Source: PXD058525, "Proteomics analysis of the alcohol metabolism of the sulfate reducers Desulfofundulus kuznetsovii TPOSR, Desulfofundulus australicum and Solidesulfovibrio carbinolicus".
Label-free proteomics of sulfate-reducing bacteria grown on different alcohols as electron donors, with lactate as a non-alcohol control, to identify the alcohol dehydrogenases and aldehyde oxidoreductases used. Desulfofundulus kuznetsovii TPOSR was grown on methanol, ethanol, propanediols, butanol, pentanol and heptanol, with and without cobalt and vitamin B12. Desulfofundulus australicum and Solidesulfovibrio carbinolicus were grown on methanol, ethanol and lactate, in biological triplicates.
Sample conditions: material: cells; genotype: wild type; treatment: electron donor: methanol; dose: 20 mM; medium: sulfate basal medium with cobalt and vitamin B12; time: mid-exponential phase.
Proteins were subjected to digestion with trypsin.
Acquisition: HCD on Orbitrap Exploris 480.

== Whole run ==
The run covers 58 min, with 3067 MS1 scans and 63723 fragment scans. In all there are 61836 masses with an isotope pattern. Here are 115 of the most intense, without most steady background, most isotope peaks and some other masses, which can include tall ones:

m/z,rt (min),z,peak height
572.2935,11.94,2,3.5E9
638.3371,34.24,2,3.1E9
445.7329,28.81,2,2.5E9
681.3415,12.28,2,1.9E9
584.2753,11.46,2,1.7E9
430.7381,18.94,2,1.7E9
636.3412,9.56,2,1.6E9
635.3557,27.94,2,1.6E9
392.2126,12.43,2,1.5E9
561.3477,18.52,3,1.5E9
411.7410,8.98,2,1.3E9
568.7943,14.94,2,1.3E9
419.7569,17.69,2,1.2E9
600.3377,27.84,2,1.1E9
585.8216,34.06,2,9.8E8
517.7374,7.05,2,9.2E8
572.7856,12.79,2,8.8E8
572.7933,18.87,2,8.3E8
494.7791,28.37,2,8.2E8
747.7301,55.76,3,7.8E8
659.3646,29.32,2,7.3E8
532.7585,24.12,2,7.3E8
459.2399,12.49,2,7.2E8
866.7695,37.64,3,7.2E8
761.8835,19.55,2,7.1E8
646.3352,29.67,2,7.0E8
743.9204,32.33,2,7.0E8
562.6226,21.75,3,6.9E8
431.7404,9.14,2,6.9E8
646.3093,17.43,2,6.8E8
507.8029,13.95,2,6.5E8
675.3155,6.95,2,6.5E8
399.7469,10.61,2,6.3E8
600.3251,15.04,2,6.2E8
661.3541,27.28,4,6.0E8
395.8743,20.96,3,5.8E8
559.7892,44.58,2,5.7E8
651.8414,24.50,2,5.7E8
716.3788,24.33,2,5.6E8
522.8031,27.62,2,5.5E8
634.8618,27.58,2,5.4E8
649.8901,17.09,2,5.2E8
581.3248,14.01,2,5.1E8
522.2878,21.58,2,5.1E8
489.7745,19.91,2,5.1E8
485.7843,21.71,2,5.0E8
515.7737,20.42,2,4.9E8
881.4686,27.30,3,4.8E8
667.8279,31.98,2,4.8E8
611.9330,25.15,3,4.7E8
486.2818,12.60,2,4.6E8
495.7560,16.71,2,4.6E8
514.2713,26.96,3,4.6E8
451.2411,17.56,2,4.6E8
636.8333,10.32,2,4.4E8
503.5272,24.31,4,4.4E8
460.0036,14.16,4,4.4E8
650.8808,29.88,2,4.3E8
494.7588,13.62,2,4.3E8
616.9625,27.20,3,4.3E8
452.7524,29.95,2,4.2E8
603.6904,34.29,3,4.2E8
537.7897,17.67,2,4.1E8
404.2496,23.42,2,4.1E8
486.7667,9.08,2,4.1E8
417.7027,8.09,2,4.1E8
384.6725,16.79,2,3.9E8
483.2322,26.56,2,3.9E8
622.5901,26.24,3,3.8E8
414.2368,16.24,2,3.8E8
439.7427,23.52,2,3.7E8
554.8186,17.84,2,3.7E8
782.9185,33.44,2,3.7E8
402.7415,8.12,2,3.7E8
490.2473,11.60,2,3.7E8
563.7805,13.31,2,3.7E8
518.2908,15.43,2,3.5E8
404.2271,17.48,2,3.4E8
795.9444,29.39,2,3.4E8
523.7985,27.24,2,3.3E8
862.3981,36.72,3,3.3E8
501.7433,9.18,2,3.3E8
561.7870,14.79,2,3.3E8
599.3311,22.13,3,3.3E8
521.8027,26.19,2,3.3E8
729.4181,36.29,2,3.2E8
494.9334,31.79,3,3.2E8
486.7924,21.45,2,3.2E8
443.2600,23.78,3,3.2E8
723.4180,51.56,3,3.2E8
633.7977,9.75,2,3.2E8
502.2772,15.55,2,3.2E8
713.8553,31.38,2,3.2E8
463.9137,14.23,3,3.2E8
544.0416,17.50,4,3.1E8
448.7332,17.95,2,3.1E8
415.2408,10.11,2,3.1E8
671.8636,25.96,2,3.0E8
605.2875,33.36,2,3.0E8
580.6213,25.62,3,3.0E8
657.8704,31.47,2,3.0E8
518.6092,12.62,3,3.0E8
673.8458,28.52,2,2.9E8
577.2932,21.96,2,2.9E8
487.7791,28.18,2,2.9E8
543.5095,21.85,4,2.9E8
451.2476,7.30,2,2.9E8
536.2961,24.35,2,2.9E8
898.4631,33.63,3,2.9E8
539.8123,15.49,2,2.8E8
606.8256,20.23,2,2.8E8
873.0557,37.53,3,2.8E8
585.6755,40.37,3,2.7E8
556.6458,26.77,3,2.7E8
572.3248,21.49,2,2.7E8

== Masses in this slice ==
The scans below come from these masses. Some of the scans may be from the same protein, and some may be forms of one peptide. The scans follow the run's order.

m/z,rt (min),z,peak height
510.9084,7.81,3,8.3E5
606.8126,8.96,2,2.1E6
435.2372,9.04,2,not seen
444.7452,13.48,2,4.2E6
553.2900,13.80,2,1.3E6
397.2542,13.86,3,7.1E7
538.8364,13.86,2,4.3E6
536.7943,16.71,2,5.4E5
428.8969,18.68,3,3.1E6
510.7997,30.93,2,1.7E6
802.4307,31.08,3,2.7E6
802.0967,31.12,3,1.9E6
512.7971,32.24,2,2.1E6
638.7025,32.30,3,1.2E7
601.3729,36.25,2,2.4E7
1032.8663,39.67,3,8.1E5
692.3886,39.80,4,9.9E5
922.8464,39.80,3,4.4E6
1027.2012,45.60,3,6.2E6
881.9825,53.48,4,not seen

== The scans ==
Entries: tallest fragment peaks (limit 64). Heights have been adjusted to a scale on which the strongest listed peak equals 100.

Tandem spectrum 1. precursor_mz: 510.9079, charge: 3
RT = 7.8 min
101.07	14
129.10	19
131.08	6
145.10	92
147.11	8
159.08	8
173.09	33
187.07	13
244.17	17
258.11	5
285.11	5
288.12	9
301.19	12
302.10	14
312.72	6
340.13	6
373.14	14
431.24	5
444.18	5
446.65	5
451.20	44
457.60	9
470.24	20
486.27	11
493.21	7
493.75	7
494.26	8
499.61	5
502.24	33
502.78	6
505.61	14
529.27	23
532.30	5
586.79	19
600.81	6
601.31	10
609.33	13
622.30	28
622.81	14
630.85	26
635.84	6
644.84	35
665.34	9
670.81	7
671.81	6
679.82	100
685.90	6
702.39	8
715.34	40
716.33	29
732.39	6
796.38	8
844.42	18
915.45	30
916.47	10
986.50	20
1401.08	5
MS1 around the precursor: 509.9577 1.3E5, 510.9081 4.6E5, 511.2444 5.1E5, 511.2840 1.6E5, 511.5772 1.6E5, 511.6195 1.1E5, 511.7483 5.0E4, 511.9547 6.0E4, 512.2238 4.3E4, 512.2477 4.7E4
Ion assignments: 147.11 y(1) +K; 244.17 y(2) +P; 301.19 y(3) +G; 486.27 y(5) +GQ; 716.33 y(7) +DD; 844.42 y(8) +K; 915.45 y(9) +A; 986.50 y(10) +A; 493.75 y(10)^2; 529.27 y(11)^2 +A; 586.79 y(12)^2 +D; 622.30 y(13)^2 +A; 679.82 y(14)^2 +D; 715.34 y(15)^2 +A; 173.09 b(2) +TA; 288.12 b(3) +D; 129.10 y(1)-H2O; 670.81 y(14)-H2O^2; 145.10 a(2); 159.08 int. AD-CO; 187.07 int. AD; 258.11 int. ADA; 302.10 int. DAD; 373.14 int. ADAD; 101.07 immonium Q; 494.26 y(10)^2 isotope
Sequence: TADADAAAKDDGQGPK (99%)

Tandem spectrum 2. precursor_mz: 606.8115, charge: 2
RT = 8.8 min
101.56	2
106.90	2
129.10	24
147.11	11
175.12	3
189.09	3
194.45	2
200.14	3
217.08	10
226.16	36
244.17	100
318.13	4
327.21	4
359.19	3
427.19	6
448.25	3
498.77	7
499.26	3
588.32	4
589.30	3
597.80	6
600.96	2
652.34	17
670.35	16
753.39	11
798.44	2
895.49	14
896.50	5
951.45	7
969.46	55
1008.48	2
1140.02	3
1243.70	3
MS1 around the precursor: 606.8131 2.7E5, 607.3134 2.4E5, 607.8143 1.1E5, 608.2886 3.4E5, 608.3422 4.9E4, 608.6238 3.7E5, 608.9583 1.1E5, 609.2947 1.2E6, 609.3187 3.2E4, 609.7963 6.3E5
Ion assignments: 147.11 y(1) +K; 244.17 y(2) +P; 359.19 y(3) +D; 670.35 y(6) +PVD; 798.44 y(7) +K; 895.49 y(8) +P; 448.25 y(8)^2; 498.77 y(9)^2 +T; 217.08 b(2) +TD; 318.13 b(3) +T; 969.46 b(9); 129.10 y(1)-H2O; 226.16 y(2)-H2O; 652.34 y(6)-H2O; 951.45 b(9)-H2O; 189.09 a(2); 597.80 parent-H2O^2; 327.21 int. TPK; 427.19 int. PVDD
Sequence: TDTPKPVDDPK (99%)

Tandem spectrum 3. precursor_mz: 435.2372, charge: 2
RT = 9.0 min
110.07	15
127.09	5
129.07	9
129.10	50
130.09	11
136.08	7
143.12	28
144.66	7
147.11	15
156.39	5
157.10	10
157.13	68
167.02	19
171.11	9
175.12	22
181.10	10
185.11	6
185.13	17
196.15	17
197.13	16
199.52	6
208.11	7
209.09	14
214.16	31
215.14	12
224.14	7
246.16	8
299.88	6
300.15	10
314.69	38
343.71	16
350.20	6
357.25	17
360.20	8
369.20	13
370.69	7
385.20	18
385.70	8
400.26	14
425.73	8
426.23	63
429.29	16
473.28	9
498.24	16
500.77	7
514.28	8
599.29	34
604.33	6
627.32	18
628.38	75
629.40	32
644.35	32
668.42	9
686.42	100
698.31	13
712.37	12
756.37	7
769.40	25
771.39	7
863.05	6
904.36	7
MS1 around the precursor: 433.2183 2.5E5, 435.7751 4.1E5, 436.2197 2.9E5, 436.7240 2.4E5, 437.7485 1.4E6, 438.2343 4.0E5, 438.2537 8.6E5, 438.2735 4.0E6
Ion assignments: 175.12 y(1) +R; 246.16 y(2) +A; 360.20 y(3) +N; 473.28 y(4) +L; 644.35 y(6) +GN; 627.32 y(6)-NH3; 208.11 b(2)-H2O; 209.09 b(2)-NH3; 426.23 parent-H2O^2
Sequence: QPGNLNAR (90%)

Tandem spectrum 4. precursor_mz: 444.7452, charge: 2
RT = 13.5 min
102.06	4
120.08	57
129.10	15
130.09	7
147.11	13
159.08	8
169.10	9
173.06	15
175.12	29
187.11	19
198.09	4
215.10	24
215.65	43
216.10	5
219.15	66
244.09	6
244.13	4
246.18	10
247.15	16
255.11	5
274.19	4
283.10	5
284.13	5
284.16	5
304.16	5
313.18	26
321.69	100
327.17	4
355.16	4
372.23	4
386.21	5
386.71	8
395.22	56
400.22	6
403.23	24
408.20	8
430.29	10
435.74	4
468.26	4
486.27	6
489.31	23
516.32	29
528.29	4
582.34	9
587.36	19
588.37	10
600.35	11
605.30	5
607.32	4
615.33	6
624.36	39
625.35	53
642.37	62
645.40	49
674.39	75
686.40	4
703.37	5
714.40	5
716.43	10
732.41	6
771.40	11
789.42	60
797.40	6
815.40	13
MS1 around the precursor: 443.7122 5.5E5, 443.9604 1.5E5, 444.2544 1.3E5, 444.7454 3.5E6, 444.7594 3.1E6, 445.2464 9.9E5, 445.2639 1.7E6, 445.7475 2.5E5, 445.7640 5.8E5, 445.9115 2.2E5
Ion assignments: 175.12 y(1) +R; 304.16 y(2) +E; 403.23 y(3) +V; 516.32 y(4) +I; 587.36 y(5) +A; 674.39 y(6) +S; 789.42 y(7) +D; 215.10 b(2) +VD; 386.21 y(3)-NH3; 771.40 y(7)-H2O; 284.13 b(3)-H2O; 355.16 b(4)-H2O; 187.11 a(2); 435.74 parent-H2O^2; 102.06 immonium E
Sequence: VDSAIVER (99%)

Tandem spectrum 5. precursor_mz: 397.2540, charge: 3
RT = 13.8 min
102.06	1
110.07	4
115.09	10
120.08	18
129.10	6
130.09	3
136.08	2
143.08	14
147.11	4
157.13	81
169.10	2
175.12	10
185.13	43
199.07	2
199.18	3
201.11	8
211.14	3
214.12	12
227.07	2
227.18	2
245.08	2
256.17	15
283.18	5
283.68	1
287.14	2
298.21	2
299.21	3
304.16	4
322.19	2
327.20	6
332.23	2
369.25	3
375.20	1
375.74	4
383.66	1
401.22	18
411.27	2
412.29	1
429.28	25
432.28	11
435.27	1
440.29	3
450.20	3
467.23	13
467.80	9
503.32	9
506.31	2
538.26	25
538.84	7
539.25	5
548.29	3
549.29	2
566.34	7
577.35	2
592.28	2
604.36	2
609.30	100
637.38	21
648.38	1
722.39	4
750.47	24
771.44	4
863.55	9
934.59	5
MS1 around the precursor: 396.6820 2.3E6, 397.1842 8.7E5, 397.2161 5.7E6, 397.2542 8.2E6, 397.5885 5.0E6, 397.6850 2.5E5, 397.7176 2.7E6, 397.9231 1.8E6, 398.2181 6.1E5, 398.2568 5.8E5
Ion assignments: 147.11 y(1) +K; 332.23 y(3) +GK; 429.28 y(4) +P; 566.34 y(5) +H; 283.68 y(5)^2; 637.38 y(6) +A; 750.47 y(7) +L; 375.74 y(7)^2; 863.55 y(8) +L; 432.28 y(8)^2; 934.59 y(9) +A; 467.80 y(9)^2; 503.32 y(10)^2 +A; 538.84 y(11)^2 +A; 185.13 b(2) +IA; 256.17 b(3) +A; 327.20 b(4) +A; 440.29 b(5) +L; 129.10 y(1)-H2O; 130.09 y(1)-NH3; 411.27 y(4)-H2O; 157.13 a(2); 299.21 a(4); 115.09 int. AA-CO; 143.08 int. AA; 199.18 int. LL-CO; 214.12 int. AAA; 227.18 int. LL; 283.18 int. PGK; 298.21 int. ALL; 322.19 int. LAH; 369.25 int. AALL; 435.27 int. LLAH; 110.07 immonium H
Sequence: IAAALLAHPGKK (99%)

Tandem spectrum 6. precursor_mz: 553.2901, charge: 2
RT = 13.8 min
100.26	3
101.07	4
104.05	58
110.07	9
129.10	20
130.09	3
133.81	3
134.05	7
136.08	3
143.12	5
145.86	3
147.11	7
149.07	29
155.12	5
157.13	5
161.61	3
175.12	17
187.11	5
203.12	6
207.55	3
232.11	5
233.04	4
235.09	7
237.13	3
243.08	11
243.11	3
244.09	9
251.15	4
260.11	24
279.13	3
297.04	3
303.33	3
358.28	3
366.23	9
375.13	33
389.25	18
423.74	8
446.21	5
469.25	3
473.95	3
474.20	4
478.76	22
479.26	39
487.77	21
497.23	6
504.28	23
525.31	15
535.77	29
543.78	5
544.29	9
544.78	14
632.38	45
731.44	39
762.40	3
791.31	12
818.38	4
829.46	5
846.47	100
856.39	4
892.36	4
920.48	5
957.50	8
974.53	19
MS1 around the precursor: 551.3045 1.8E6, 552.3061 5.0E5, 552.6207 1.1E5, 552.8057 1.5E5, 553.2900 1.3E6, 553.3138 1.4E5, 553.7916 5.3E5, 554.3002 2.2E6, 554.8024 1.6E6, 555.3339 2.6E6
Ion assignments: 175.12 y(1) +R; 389.25 y(3) +TL; 504.28 y(4) +D; 632.38 y(5) +K; 731.44 y(6) +V; 366.23 y(6)^2; 846.47 y(7) +D; 423.74 y(7)^2; 974.53 y(8) +Q; 487.77 y(8)^2; 260.11 b(2) +MQ; 375.13 b(3) +D; 474.20 b(4) +V; 957.50 y(8)-NH3; 478.76 y(8)-H2O^2; 479.26 y(8)-NH3^2; 243.08 b(2)-NH3; 232.11 a(2); 446.21 a(4); 544.29 parent-H2O^2; 544.78 parent-NH3^2; 244.09 int. QD; 101.07 immonium Q; 104.05 immonium M
Sequence: MQDVKDTLR (99%)

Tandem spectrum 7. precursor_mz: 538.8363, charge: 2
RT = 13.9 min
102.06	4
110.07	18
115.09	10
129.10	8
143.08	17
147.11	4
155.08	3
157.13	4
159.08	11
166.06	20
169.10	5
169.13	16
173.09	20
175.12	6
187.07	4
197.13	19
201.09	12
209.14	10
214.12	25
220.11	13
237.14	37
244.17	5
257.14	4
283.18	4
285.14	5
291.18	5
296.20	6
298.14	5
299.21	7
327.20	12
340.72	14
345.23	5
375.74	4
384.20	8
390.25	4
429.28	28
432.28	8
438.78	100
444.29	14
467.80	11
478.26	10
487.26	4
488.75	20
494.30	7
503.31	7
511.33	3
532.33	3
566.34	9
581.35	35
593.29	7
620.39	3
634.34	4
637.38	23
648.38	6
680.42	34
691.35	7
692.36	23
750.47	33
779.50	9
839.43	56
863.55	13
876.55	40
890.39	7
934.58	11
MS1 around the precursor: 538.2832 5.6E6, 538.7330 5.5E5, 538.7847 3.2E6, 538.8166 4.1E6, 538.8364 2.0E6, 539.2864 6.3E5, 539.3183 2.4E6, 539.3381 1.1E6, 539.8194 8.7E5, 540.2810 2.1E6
Compared with scan 5, this peptide measures about 113.08 Da lighter. The two peak together, so the shorter may have broken off the longer in the ion source. The peaks in common include scan 5's y(6), y(7), y(7)^2, y(8), y(8)^2, y(9), y(9)^2 and y(10)^2. Moved by the same mass: that scan's b(3) to 143.08 (b(2) here), b(4) to 214.12 (b(3) here), b(5) to 327.20 (b(4) here).
Ion assignments: 147.11 y(1) +K; 429.28 y(4) +PGK; 566.34 y(5) +H; 637.38 y(6) +A; 750.47 y(7) +L; 375.74 y(7)^2; 863.55 y(8) +L; 432.28 y(8)^2; 934.58 y(9) +A; 467.80 y(9)^2; 503.31 y(10)^2 +A; 143.08 b(2) +AA; 214.12 b(3) +A; 327.20 b(4) +L; 511.33 b(6) +LA; 648.38 b(7) +H; 129.10 y(1)-H2O; 115.09 a(2); 299.21 a(4); 620.39 a(7); 283.18 int. PGK; 110.07 immonium H
Sequence: AAALLAHPGKK (99%)

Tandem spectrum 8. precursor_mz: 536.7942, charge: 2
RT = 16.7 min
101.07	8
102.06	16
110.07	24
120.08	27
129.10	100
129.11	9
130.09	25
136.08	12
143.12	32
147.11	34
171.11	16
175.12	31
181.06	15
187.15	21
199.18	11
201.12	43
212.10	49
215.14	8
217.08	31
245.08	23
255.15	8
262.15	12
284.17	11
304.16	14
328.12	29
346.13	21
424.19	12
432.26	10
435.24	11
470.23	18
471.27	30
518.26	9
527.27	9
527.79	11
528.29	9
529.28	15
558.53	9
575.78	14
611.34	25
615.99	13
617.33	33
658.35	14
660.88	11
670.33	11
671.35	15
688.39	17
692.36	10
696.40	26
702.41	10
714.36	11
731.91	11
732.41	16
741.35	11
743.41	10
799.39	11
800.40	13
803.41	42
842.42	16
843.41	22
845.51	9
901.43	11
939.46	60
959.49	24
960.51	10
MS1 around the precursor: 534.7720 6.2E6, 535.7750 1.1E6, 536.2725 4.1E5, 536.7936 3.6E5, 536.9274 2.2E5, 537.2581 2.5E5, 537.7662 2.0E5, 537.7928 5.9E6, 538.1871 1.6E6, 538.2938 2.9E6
Ion assignments: 175.12 y(1) +R; 262.15 y(2) +S; 432.26 y(4) +GI; 688.39 y(6) +QQ; 803.41 y(7) +D; 959.49 y(9) +GV; 171.11 b(2) +LG; 671.35 y(6)-NH3; 143.12 a(2); 527.79 parent-H2O^2; 101.07 immonium Q; 129.11 immonium R
Sequence: LGVDQQGISR (99%)

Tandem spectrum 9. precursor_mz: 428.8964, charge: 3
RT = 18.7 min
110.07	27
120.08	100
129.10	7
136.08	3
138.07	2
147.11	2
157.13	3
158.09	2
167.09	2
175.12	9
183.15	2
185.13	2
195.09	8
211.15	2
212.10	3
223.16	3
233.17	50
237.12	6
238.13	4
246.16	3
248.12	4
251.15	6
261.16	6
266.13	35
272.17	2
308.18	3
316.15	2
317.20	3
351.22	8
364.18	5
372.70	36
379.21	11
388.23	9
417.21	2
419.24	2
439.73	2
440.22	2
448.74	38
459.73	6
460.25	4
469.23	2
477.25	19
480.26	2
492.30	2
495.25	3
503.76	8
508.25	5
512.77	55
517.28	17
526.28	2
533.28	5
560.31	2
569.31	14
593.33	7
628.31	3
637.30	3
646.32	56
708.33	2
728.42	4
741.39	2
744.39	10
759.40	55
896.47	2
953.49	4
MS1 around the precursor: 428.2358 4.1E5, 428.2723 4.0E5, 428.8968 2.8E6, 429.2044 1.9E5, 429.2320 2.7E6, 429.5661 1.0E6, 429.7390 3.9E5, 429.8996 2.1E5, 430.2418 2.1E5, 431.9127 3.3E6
Ion assignments: 175.12 y(1) +R; 246.16 y(2) +A; 317.20 y(3) +A; 388.23 y(4) +A; 517.28 y(5) +E; 646.32 y(6) +E; 759.40 y(7) +L; 896.47 y(8) +H; 448.74 y(8)^2; 953.49 y(9) +G; 477.25 y(9)^2; 512.77 y(10)^2 +A; 569.31 y(11)^2 +I; 261.16 b(2) +FI; 526.28 b(5) +AGH; 158.09 y(1)-NH3; 628.31 y(6)-H2O; 741.39 y(7)-H2O; 439.73 y(8)-H2O^2; 503.76 y(10)-H2O^2; 560.31 y(11)-H2O^2; 440.22 b(8)-H2O^2; 233.17 a(2); 157.13 int. IA-CO; 167.09 int. GH-CO; 185.13 int. IA; 195.09 int. GH; 223.16 int. HL-CO; 251.15 int. HL; 266.13 int. AGH; 308.18 int. GHL; 379.21 int. IAGH; 110.07 immonium H; 120.08 immonium F
Sequence: FIAGHLEEAAAR (99%)

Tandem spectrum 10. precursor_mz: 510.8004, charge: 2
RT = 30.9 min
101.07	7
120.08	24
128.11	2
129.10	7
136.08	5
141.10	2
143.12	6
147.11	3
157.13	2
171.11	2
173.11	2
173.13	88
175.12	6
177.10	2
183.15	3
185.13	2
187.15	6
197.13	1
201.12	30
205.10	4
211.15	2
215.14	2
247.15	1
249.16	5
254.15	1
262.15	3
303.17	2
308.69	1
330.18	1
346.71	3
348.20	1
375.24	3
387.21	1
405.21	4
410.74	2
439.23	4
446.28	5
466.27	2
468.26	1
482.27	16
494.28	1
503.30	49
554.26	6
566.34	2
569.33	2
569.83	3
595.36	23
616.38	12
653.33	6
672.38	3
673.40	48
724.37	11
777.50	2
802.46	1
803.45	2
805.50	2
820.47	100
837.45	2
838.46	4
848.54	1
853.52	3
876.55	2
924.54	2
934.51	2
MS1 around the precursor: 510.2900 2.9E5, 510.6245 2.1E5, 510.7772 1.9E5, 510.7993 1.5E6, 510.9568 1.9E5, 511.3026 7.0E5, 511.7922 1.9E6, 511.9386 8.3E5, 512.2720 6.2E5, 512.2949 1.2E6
Ion assignments: 175.12 y(1) +R; 262.15 y(2) +S; 375.24 y(3) +L; 446.28 y(4) +A; 503.30 y(5) +G; 616.38 y(6) +I; 308.69 y(6)^2; 673.40 y(7) +G; 820.47 y(8) +F; 410.74 y(8)^2; 201.12 b(2) +TV; 348.20 b(3) +F; 405.21 b(4) +G; 802.46 y(8)-H2O; 803.45 y(8)-NH3; 330.18 b(3)-H2O; 387.21 b(4)-H2O; 173.13 a(2); 143.12 int. GI-CO; 157.13 int. AL-CO; 171.11 int. GI; 177.10 int. FG-CO; 185.13 int. AL; 205.10 int. FG; 247.15 int. VF; 120.08 immonium F
Sequence: TVFGIGALSR (99%)

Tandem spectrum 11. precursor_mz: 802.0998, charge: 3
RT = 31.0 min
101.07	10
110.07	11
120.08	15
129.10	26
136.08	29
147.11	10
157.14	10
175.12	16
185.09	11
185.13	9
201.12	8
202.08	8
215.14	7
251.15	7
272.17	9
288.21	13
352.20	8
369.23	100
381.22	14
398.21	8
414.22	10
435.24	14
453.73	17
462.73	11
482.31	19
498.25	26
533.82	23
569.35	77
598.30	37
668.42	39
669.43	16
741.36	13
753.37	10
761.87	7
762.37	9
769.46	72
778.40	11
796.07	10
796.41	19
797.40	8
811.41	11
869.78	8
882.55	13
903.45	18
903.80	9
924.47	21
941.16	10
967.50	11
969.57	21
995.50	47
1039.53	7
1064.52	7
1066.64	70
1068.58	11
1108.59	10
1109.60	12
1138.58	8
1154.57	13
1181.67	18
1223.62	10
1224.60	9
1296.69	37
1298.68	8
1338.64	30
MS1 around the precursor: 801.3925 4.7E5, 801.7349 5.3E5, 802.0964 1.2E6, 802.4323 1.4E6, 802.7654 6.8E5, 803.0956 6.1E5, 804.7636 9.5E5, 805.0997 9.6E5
Ion assignments: 175.12 y(1) +R; 272.17 y(2) +P; 369.23 y(3) +P; 482.31 y(4) +L; 569.35 y(5) +S; 668.42 y(6) +V; 769.46 y(7) +T; 882.55 y(8) +L; 969.57 y(9) +S; 1066.64 y(10) +P; 533.82 y(10)^2; 1181.67 y(11) +D; 1296.69 y(12) +D; 185.09 b(2) +SP; 435.24 b(4) +HL; 598.30 b(5) +Y; 796.41 b(7) +PT; 924.47 b(8) +Q; 462.73 b(8)^2; 995.50 b(9) +A; 498.25 b(9)^2; 1108.59 b(10) +I; 1223.62 b(11) +D; 1338.64 b(12) +D; 761.87 b(14)^2 +PS; 352.20 y(3)-NH3; 778.40 b(7)-H2O; 453.73 b(8)-H2O^2; 157.14 int. AI-CO; 185.13 int. AI; 201.12 int. SL; 215.14 int. LT; 251.15 int. HL; 414.22 int. HLY; 101.07 immonium Q; 110.07 immonium H; 136.08 immonium Y; 762.37 b(14)^2 isotope; 1109.60 b(10) isotope
Sequence: SPHLYPTQAIDDPSLTVSLPPR (90%)

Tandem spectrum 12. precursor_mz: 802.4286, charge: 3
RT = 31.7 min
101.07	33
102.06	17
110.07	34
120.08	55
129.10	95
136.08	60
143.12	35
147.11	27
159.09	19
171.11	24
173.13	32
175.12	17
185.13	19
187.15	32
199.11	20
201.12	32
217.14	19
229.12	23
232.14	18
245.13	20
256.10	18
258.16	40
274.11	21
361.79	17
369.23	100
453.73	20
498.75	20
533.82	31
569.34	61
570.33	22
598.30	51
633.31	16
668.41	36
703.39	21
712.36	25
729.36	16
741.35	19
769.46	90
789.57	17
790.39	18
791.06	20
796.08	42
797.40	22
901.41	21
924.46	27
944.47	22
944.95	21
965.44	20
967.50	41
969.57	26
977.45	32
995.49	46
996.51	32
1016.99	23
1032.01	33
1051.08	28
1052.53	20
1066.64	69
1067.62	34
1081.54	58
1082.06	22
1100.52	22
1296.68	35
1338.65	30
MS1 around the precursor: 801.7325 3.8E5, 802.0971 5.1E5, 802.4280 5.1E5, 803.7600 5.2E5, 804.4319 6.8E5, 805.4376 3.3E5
Ion assignments: 175.12 y(1) +R; 369.23 y(3) +PP; 569.34 y(5) +SL; 668.41 y(6) +V; 769.46 y(7) +T; 969.57 y(9) +SL; 1066.64 y(10) +P; 533.82 y(10)^2; 1296.68 y(12) +DD; 598.30 b(5); 924.46 b(8) +PTQ; 995.49 b(9) +A; 1338.65 b(12) +IDD; 453.73 b(8)-H2O^2; 796.08 parent-H2O^3; 101.07 immonium Q; 110.07 immonium H; 136.08 immonium Y
Sequence: SPHLYPTQAIDDPSLTVSLPPR selected as M+1 (99%)

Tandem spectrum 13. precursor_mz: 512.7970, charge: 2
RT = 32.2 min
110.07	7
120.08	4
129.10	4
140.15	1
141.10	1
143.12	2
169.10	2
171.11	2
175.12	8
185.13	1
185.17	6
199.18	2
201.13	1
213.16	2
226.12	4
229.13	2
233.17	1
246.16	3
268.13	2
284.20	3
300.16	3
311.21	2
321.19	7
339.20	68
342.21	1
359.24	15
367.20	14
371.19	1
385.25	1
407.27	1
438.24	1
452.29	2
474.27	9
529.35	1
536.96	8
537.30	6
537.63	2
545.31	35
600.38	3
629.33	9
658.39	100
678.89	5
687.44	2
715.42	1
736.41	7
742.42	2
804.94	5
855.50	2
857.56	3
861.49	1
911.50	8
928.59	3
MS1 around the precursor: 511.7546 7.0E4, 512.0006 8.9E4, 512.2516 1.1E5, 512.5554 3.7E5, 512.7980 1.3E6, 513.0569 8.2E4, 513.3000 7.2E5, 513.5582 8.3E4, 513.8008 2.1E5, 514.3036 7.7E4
Ion assignments: 175.12 y(1) +R; 246.16 y(2) +A; 359.24 y(3) +L; 474.27 y(4) +D; 545.31 y(5) +A; 658.39 y(6) +L; 911.50 y(9) +D[-18.0106]GV; 268.13 b(3) +ID[-18.0106]G; 367.20 b(4) +V; 229.13 y(2)-NH3; 342.21 y(3)-NH3; 339.20 a(4); 185.13 int. LA; 185.17 int. VL-CO; 213.16 int. VL; 284.20 int. VLA; 300.16 int. LAD; 371.19 int. ADLA
Sequence: ID[-18.0106]GVLADLAR (85%)

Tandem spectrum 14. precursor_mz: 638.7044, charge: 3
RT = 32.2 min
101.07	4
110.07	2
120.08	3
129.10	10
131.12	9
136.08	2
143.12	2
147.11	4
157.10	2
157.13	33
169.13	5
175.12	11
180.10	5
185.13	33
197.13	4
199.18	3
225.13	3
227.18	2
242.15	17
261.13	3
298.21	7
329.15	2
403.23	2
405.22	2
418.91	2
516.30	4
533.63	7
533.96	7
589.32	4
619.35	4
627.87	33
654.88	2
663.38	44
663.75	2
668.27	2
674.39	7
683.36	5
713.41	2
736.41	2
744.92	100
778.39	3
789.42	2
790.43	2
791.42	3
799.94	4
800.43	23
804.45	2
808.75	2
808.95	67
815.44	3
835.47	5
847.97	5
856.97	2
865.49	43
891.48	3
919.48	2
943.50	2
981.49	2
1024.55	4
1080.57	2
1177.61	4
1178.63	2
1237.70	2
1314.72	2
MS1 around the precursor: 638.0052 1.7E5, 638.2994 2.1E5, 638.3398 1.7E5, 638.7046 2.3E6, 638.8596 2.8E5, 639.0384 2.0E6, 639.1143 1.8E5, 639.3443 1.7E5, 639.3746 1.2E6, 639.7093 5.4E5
Against scan 4, the neutral mass is about 1025.62 Da heavier. The peaks in common include that scan's y(1), y(3), y(6) and y(7).
Ion assignments: 175.12 y(1) +R; 403.23 y(3) +VE; 674.39 y(6) +SAI; 789.42 y(7) +D; 627.87 y(11)^2; 663.38 y(12)^2 +A; 744.92 y(13)^2 +Y; 808.95 y(14)^2 +Q; 865.49 y(15)^2 +L; 185.13 b(2) +AL; 298.21 b(3) +L; 1237.70 y(11)-NH3; 619.35 y(11)-NH3^2; 654.88 y(12)-NH3^2; 736.41 y(13)-NH3^2; 799.94 y(14)-H2O^2; 800.43 y(14)-NH3^2; 856.97 y(15)-NH3^2; 157.13 a(2); 199.18 int. LL-CO; 227.18 int. LL; 242.15 int. LQ; 405.22 int. LQY; 101.07 immonium Q; 136.08 immonium Y
Sequence: ALLQYAPIRVDSAIVER (99%)

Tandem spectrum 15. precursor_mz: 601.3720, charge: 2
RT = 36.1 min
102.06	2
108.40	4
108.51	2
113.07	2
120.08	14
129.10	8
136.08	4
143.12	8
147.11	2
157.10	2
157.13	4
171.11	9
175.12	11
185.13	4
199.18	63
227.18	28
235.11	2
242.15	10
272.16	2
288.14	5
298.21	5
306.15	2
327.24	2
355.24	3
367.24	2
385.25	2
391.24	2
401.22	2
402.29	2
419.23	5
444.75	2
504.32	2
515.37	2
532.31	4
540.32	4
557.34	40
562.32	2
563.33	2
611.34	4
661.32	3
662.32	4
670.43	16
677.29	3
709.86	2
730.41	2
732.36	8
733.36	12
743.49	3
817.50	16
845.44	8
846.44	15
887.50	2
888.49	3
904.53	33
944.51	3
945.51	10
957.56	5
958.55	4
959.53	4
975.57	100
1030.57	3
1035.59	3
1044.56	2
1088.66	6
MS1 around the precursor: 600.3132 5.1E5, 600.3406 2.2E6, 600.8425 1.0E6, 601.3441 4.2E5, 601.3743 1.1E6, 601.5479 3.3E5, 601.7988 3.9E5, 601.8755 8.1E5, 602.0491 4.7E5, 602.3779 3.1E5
Ion assignments: 175.12 y(1) +R; 557.34 y(5); 670.43 y(6) +L; 817.50 y(7) +F; 904.53 y(8) +S; 975.57 y(9) +A; 1088.66 y(10) +I; 227.18 b(2) +II; 298.21 b(3) +A; 385.25 b(4) +S; 532.31 b(5) +F; 540.32 y(5)-NH3; 887.50 y(8)-NH3; 957.56 y(9)-H2O; 958.55 y(9)-NH3; 367.24 b(4)-H2O; 199.18 a(2); 504.32 a(5); 157.13 int. IA-CO; 185.13 int. IA; 235.11 int. SF; 272.16 int. IAS; 288.14 int. ASF-H2O; 306.15 int. ASF; 419.23 int. IASF; 120.08 immonium F
Sequence: IIASFLPTAIR (99%)
Another precursor seems to contribute: GLAILAEELDR [z=2] - 171.11 b(2); 242.15 b(3); 355.24 b(4); 661.32 y(5); 732.36 y(6); 845.44 y(7)

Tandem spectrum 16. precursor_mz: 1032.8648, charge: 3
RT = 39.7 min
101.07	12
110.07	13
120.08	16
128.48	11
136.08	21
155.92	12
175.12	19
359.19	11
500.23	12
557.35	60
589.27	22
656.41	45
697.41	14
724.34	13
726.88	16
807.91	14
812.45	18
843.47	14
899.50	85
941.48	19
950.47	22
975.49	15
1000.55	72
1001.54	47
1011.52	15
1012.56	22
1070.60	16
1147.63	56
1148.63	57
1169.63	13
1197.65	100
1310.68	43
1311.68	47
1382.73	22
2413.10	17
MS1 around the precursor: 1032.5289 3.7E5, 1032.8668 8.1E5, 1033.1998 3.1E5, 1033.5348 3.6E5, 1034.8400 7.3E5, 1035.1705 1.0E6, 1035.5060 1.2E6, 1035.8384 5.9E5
Ion assignments: 175.12 y(1) +R; 557.35 y(5); 656.41 y(6) +V; 899.50 y(9) +GAD; 1000.55 y(10) +T; 1147.63 y(11) +F; 1310.68 y(12) +Y; 697.41 b(5); 812.45 b(6) +D; 1012.56 b(8) +SL; 1197.65 b(10) +GQ; 941.48 y(18)-NH3^2; 589.27 int. PATM[+15.9949]TA; 101.07 immonium Q; 120.08 immonium F; 136.08 immonium Y; 1148.63 y(11) isotope; 1311.68 y(12) isotope
Sequence: LRQWLDSLGQPATM[+15.9949]TAYFTGADVPALTR selected as M+1 (85%) / LRQWLDSLGQP[+15.9949]ATMTAYFTGADVPALTR selected as M+1 (5%)
Too few site-determining ions to place the modification firmly.

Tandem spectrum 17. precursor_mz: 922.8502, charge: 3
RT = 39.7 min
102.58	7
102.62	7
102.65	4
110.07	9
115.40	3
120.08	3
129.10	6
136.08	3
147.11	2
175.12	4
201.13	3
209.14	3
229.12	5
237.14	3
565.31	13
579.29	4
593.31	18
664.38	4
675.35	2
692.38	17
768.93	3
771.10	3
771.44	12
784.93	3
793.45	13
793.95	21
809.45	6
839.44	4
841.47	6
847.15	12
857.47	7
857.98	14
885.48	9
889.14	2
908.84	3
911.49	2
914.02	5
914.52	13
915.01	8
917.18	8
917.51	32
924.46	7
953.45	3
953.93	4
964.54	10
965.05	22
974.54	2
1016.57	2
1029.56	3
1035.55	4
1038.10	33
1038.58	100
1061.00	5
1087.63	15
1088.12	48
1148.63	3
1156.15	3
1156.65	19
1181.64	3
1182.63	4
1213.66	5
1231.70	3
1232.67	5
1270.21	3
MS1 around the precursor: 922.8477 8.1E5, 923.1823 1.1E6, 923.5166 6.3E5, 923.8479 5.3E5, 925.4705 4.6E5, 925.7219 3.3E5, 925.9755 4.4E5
Ion assignments: 175.12 y(1) +R; 1231.70 y(12); 793.45 y(15)^2 +PTR; 857.47 y(16)^2 +Q; 914.02 y(17)^2 +L; 964.54 y(18)^2 +T; 1156.15 y(21)^2 +HVF; 229.12 b(2) +ID; 593.31 b(5) +LNH; 692.38 b(6) +V; 839.44 b(7) +F; 1181.64 b(10) +TLQ; 1213.66 y(12)-H2O; 784.93 y(15)-NH3^2; 1029.56 y(19)-NH3^2; 675.35 b(6)-NH3; 201.13 a(2); 565.31 a(5); 664.38 a(6); 917.18 parent-NH3^3; 110.07 immonium H; 120.08 immonium F; 793.95 y(15)^2 isotope; 965.05 y(18)^2 isotope
Sequence: IDLNHVFTLQPTRPNTVFGIGALSR (90%)

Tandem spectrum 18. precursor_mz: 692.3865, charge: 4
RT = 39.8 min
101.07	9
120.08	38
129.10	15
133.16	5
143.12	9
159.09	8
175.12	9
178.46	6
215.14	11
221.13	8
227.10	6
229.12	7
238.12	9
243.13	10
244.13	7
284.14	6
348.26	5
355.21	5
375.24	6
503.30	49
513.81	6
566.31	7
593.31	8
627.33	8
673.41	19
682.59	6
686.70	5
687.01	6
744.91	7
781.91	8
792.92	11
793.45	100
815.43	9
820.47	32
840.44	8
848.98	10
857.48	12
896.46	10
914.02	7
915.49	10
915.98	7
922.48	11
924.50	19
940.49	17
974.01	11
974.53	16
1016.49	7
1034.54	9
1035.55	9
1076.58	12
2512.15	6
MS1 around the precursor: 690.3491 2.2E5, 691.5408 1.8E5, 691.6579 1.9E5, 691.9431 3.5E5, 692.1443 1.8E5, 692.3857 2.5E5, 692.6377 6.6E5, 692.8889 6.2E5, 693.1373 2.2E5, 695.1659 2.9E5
Same neutral mass as scan 17, in a different charge state and at about the same time. Shared peaks include scan 17's b(2), b(5), y(1), y(15)^2, y(16)^2 and y(17)^2.
Ion assignments: 175.12 y(1) +R; 375.24 y(3) +LS; 503.30 y(5) +GA; 673.41 y(7) +GI; 820.47 y(8) +F; 793.45 y(15)^2; 857.48 y(16)^2 +Q; 914.02 y(17)^2 +L; 229.12 b(2) +ID; 593.31 b(5) +LNH; 940.49 b(8) +VFT; 924.50 b(16)^2; 848.98 y(16)-NH3^2; 922.48 b(8)-H2O; 1035.55 b(9)-H2O; 915.49 b(16)-H2O^2; 915.98 b(16)-NH3^2; 215.14 int. TL; 355.21 int. PTR; 566.31 int. PTRPN; 101.07 immonium Q; 120.08 immonium F
Sequence: IDLNHVFTLQPTRPNTVFGIGALSR (99%)

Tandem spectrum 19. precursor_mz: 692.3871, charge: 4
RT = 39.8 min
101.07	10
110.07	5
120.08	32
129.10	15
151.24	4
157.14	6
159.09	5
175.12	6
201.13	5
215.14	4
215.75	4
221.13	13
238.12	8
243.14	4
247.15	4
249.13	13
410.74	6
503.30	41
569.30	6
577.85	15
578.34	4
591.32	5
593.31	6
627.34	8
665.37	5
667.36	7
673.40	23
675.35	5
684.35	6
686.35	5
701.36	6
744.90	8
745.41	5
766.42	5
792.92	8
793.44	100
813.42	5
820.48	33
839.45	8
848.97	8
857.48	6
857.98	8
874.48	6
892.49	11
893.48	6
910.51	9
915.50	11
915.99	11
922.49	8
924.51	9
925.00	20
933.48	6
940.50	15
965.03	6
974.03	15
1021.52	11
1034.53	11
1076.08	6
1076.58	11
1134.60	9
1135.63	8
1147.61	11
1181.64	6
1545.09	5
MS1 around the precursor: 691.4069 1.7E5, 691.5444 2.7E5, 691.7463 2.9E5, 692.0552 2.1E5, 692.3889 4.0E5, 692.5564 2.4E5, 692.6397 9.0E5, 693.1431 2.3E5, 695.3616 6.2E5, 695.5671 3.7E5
Same precursor as scan 18 and at about the same time. Shared peaks include scan 18's b(8), b(16)^2, y(1), y(5), y(7), y(8), y(15)^2 and y(16)^2.
Ion assignments: 175.12 y(1) +R; 503.30 y(5); 673.40 y(7) +GI; 820.48 y(8) +F; 410.74 y(8)^2; 793.44 y(15)^2; 857.48 y(16)^2 +Q; 593.31 b(5); 839.45 b(7) +VF; 940.50 b(8) +T; 1181.64 b(10) +LQ; 591.32 b(10)^2; 924.51 b(16)^2; 974.03 b(17)^2 +V; 1076.08 b(19)^2 +FG; 848.97 y(16)-NH3^2; 675.35 b(6)-NH3; 922.49 b(8)-H2O; 915.50 b(16)-H2O^2; 915.99 b(16)-NH3^2; 965.03 b(17)-H2O^2; 201.13 a(2); 215.14 int. TL; 221.13 int. FT-CO; 247.15 int. VF; 249.13 int. FT; 667.36 int. PTRPNT; 101.07 immonium Q; 110.07 immonium H; 120.08 immonium F; 857.98 y(16)^2 isotope; 1076.58 b(19)^2 isotope
Sequence: IDLNHVFTLQPTRPNTVFGIGALSR (90%)

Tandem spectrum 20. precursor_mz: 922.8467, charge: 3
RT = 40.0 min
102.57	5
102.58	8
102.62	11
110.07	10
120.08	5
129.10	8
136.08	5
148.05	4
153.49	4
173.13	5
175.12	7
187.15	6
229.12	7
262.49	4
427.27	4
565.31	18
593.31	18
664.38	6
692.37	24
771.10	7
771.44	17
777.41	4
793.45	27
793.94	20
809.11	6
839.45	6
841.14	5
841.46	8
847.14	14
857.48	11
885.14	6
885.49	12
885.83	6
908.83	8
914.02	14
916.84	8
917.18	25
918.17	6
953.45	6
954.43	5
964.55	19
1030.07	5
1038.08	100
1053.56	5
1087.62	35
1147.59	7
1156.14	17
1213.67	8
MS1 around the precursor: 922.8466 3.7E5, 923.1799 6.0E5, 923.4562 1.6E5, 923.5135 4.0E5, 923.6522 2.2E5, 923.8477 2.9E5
Same neutral mass as scan 19, in a different charge state and at about the same time. Shared peaks include scan 19's b(5), b(7), y(1), y(15)^2 and y(16)^2.
Ion assignments: 175.12 y(1) +R; 793.45 y(15)^2; 857.48 y(16)^2 +Q; 914.02 y(17)^2 +L; 964.55 y(18)^2 +T; 1038.08 y(19)^2 +F; 1087.62 y(20)^2 +V; 1156.14 y(21)^2 +H; 809.11 y(22)^3 +N; 229.12 b(2) +ID; 593.31 b(5) +LNH; 692.37 b(6) +V; 839.45 b(7) +F; 1053.56 b(9) +TL; 1213.67 y(12)-H2O; 565.31 a(5); 664.38 a(6); 916.84 parent-H2O^3; 917.18 parent-NH3^3; 110.07 immonium H; 120.08 immonium F
Sequence: IDLNHVFTLQPTRPNTVFGIGALSR (90%)

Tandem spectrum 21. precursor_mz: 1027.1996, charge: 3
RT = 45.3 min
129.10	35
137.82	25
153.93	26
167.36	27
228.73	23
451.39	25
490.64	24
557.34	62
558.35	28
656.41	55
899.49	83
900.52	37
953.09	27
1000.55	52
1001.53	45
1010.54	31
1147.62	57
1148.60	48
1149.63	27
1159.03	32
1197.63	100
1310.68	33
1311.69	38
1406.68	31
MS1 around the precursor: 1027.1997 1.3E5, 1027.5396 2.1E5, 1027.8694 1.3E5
Ion assignments: 557.34 y(5); 656.41 y(6) +V; 899.49 y(9) +GAD; 1000.55 y(10) +T; 1147.62 y(11) +F; 1310.68 y(12) +Y; 1197.63 b(10); 1311.69 y(12) isotope
Sequence: LRQWLDSLGQPATMTAYFTGADVPALTR (90%)

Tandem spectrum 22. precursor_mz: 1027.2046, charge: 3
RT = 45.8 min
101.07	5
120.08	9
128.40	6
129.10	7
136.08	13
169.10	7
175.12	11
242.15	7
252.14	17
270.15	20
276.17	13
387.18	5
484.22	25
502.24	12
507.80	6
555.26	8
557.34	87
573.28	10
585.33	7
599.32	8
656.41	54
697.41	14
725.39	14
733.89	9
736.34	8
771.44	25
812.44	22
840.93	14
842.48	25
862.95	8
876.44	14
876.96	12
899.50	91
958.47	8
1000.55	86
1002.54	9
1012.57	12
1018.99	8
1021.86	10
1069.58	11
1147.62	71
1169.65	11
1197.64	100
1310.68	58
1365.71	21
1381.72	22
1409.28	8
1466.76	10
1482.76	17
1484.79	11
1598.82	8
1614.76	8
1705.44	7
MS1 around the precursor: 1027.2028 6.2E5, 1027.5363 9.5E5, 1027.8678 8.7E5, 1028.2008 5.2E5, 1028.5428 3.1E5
The same precursor as scan 21. Shared peaks include that scan's b(10), y(5), y(6), y(9), y(10), y(11) and y(12).
Ion assignments: 175.12 y(1) +R; 276.17 y(2) +T; 557.34 y(5) +PAL; 656.41 y(6) +V; 771.44 y(7) +D; 842.48 y(8) +A; 899.50 y(9) +G; 1000.55 y(10) +T; 1147.62 y(11) +F; 1310.68 y(12) +Y; 1381.72 y(13) +A; 1482.76 y(14) +T; 697.41 b(5); 812.44 b(6) +D; 1012.57 b(8) +SL; 1069.58 b(9) +G; 1197.64 b(10) +Q; 599.32 b(10)^2; 1365.71 b(12) +PA; 1466.76 b(13) +T; 733.89 b(13)^2; 840.93 b(15)-H2O^2; 876.44 b(16)-H2O^2; 958.47 b(17)-NH3^2; 1169.65 a(10); 252.14 int. PAT-H2O; 270.15 int. PAT; 502.24 int. PATMT; 101.07 immonium Q; 120.08 immonium F; 136.08 immonium Y
Sequence: LRQWLDSLGQPATMTAYFTGADVPALTR (99%)

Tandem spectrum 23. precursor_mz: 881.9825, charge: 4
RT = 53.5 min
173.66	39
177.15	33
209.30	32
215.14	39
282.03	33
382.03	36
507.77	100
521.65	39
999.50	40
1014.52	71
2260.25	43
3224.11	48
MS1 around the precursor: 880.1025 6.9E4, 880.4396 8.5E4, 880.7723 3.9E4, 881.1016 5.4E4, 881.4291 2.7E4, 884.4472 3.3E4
Ion assignments: 507.77 y(10)^2; 1014.52 b(9); 215.14 a(2)
Sequence: EIYPATPEILAALLHPIAPDLTGNPGETDVAVAR (60%)

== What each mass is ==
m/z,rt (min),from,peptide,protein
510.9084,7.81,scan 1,TADADAAAKDDGQGPK,tatC
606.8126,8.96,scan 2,TDTPKPVDDPK,tatC
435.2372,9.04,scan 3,QPGNLNAR,Alcohol dehydrogenase (A0A4V0YR64)
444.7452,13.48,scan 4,VDSAIVER,Alcohol dehydrogenase (A0A4V0YR64)
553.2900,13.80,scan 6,MQDVKDTLR,Carrier domain-containing protein (A0A4P6HVV5)
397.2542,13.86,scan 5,IAAALLAHPGKK,Alcohol dehydrogenase (A0A4V0YR64)
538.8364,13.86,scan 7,AAALLAHPGKK,Alcohol dehydrogenase (A0A4V0YR64)
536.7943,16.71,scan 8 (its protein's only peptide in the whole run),LGVDQQGISR,phosphoenolpyruvate carboxykinase (ATP) (A0A1M4ZRV2) (rests on one peptide)
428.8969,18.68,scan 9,FIAGHLEEAAAR,Carrier domain-containing protein (A0A4P6HVV5)
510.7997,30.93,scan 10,TVFGIGALSR,Alcohol dehydrogenase (A0A4V0YR64)
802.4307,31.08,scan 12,SPHLYPTQAIDDPSLTVSLPPR selected as M+1,Alcohol dehydrogenase (A0A4V0YR64)
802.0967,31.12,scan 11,SPHLYPTQAIDDPSLTVSLPPR,Alcohol dehydrogenase (A0A4V0YR64)
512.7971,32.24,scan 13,ID[-18.0106]GVLADLAR,Alcohol dehydrogenase (A0A4V0YR64)
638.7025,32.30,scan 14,ALLQYAPIRVDSAIVER,Alcohol dehydrogenase (A0A4V0YR64)
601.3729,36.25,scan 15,IIASFLPTAIR,Alcohol dehydrogenase (A0A4V0YR64)
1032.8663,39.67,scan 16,LRQWLDSLGQPATM[+15.9949]TAYFTGADVPALTR selected as M+1 (site uncertain),Alcohol dehydrogenase (A0A4V0YR64)
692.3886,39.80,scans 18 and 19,IDLNHVFTLQPTRPNTVFGIGALSR,Alcohol dehydrogenase (A0A4V0YR64)
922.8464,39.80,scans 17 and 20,IDLNHVFTLQPTRPNTVFGIGALSR,Alcohol dehydrogenase (A0A4V0YR64)
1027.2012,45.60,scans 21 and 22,LRQWLDSLGQPATMTAYFTGADVPALTR,Alcohol dehydrogenase (A0A4V0YR64)
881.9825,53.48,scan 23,EIYPATPEILAALLHPIAPDLTGNPGETDVAVAR (uncertain),"Alcohol dehydrogenase (A0A4V0YR64), if the peptide is right"

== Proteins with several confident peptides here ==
- Scans 1 and 2: 2 peptides of Sec-independent protein translocase protein TatC (tatC, A0A4P6HNJ1, Solidesulfovibrio carbinolicus). These scans cover residues 2-12 and 374-389 of its 391 residues.
- Scans 3, 4, 5, 7, 10, 11, 12, 13, 14, 15, 16, 17, 18, 19, 20, 21 and 22: 11 peptides of Alcohol dehydrogenase (C3Y92_16320, A0A4V0YR64, Solidesulfovibrio carbinolicus). These scans cover residues 8-42, 120-131, 179-200, 236-254, 340-367 and 377-393 of its 399 residues. Scan 23 may belong here too.
- Scans 6 and 9: 2 peptides of Carrier domain-containing protein (C3Y92_20520, A0A4P6HVV5, Solidesulfovibrio carbinolicus). These scans cover residues 1-9 and 11-22 of its 89 residues.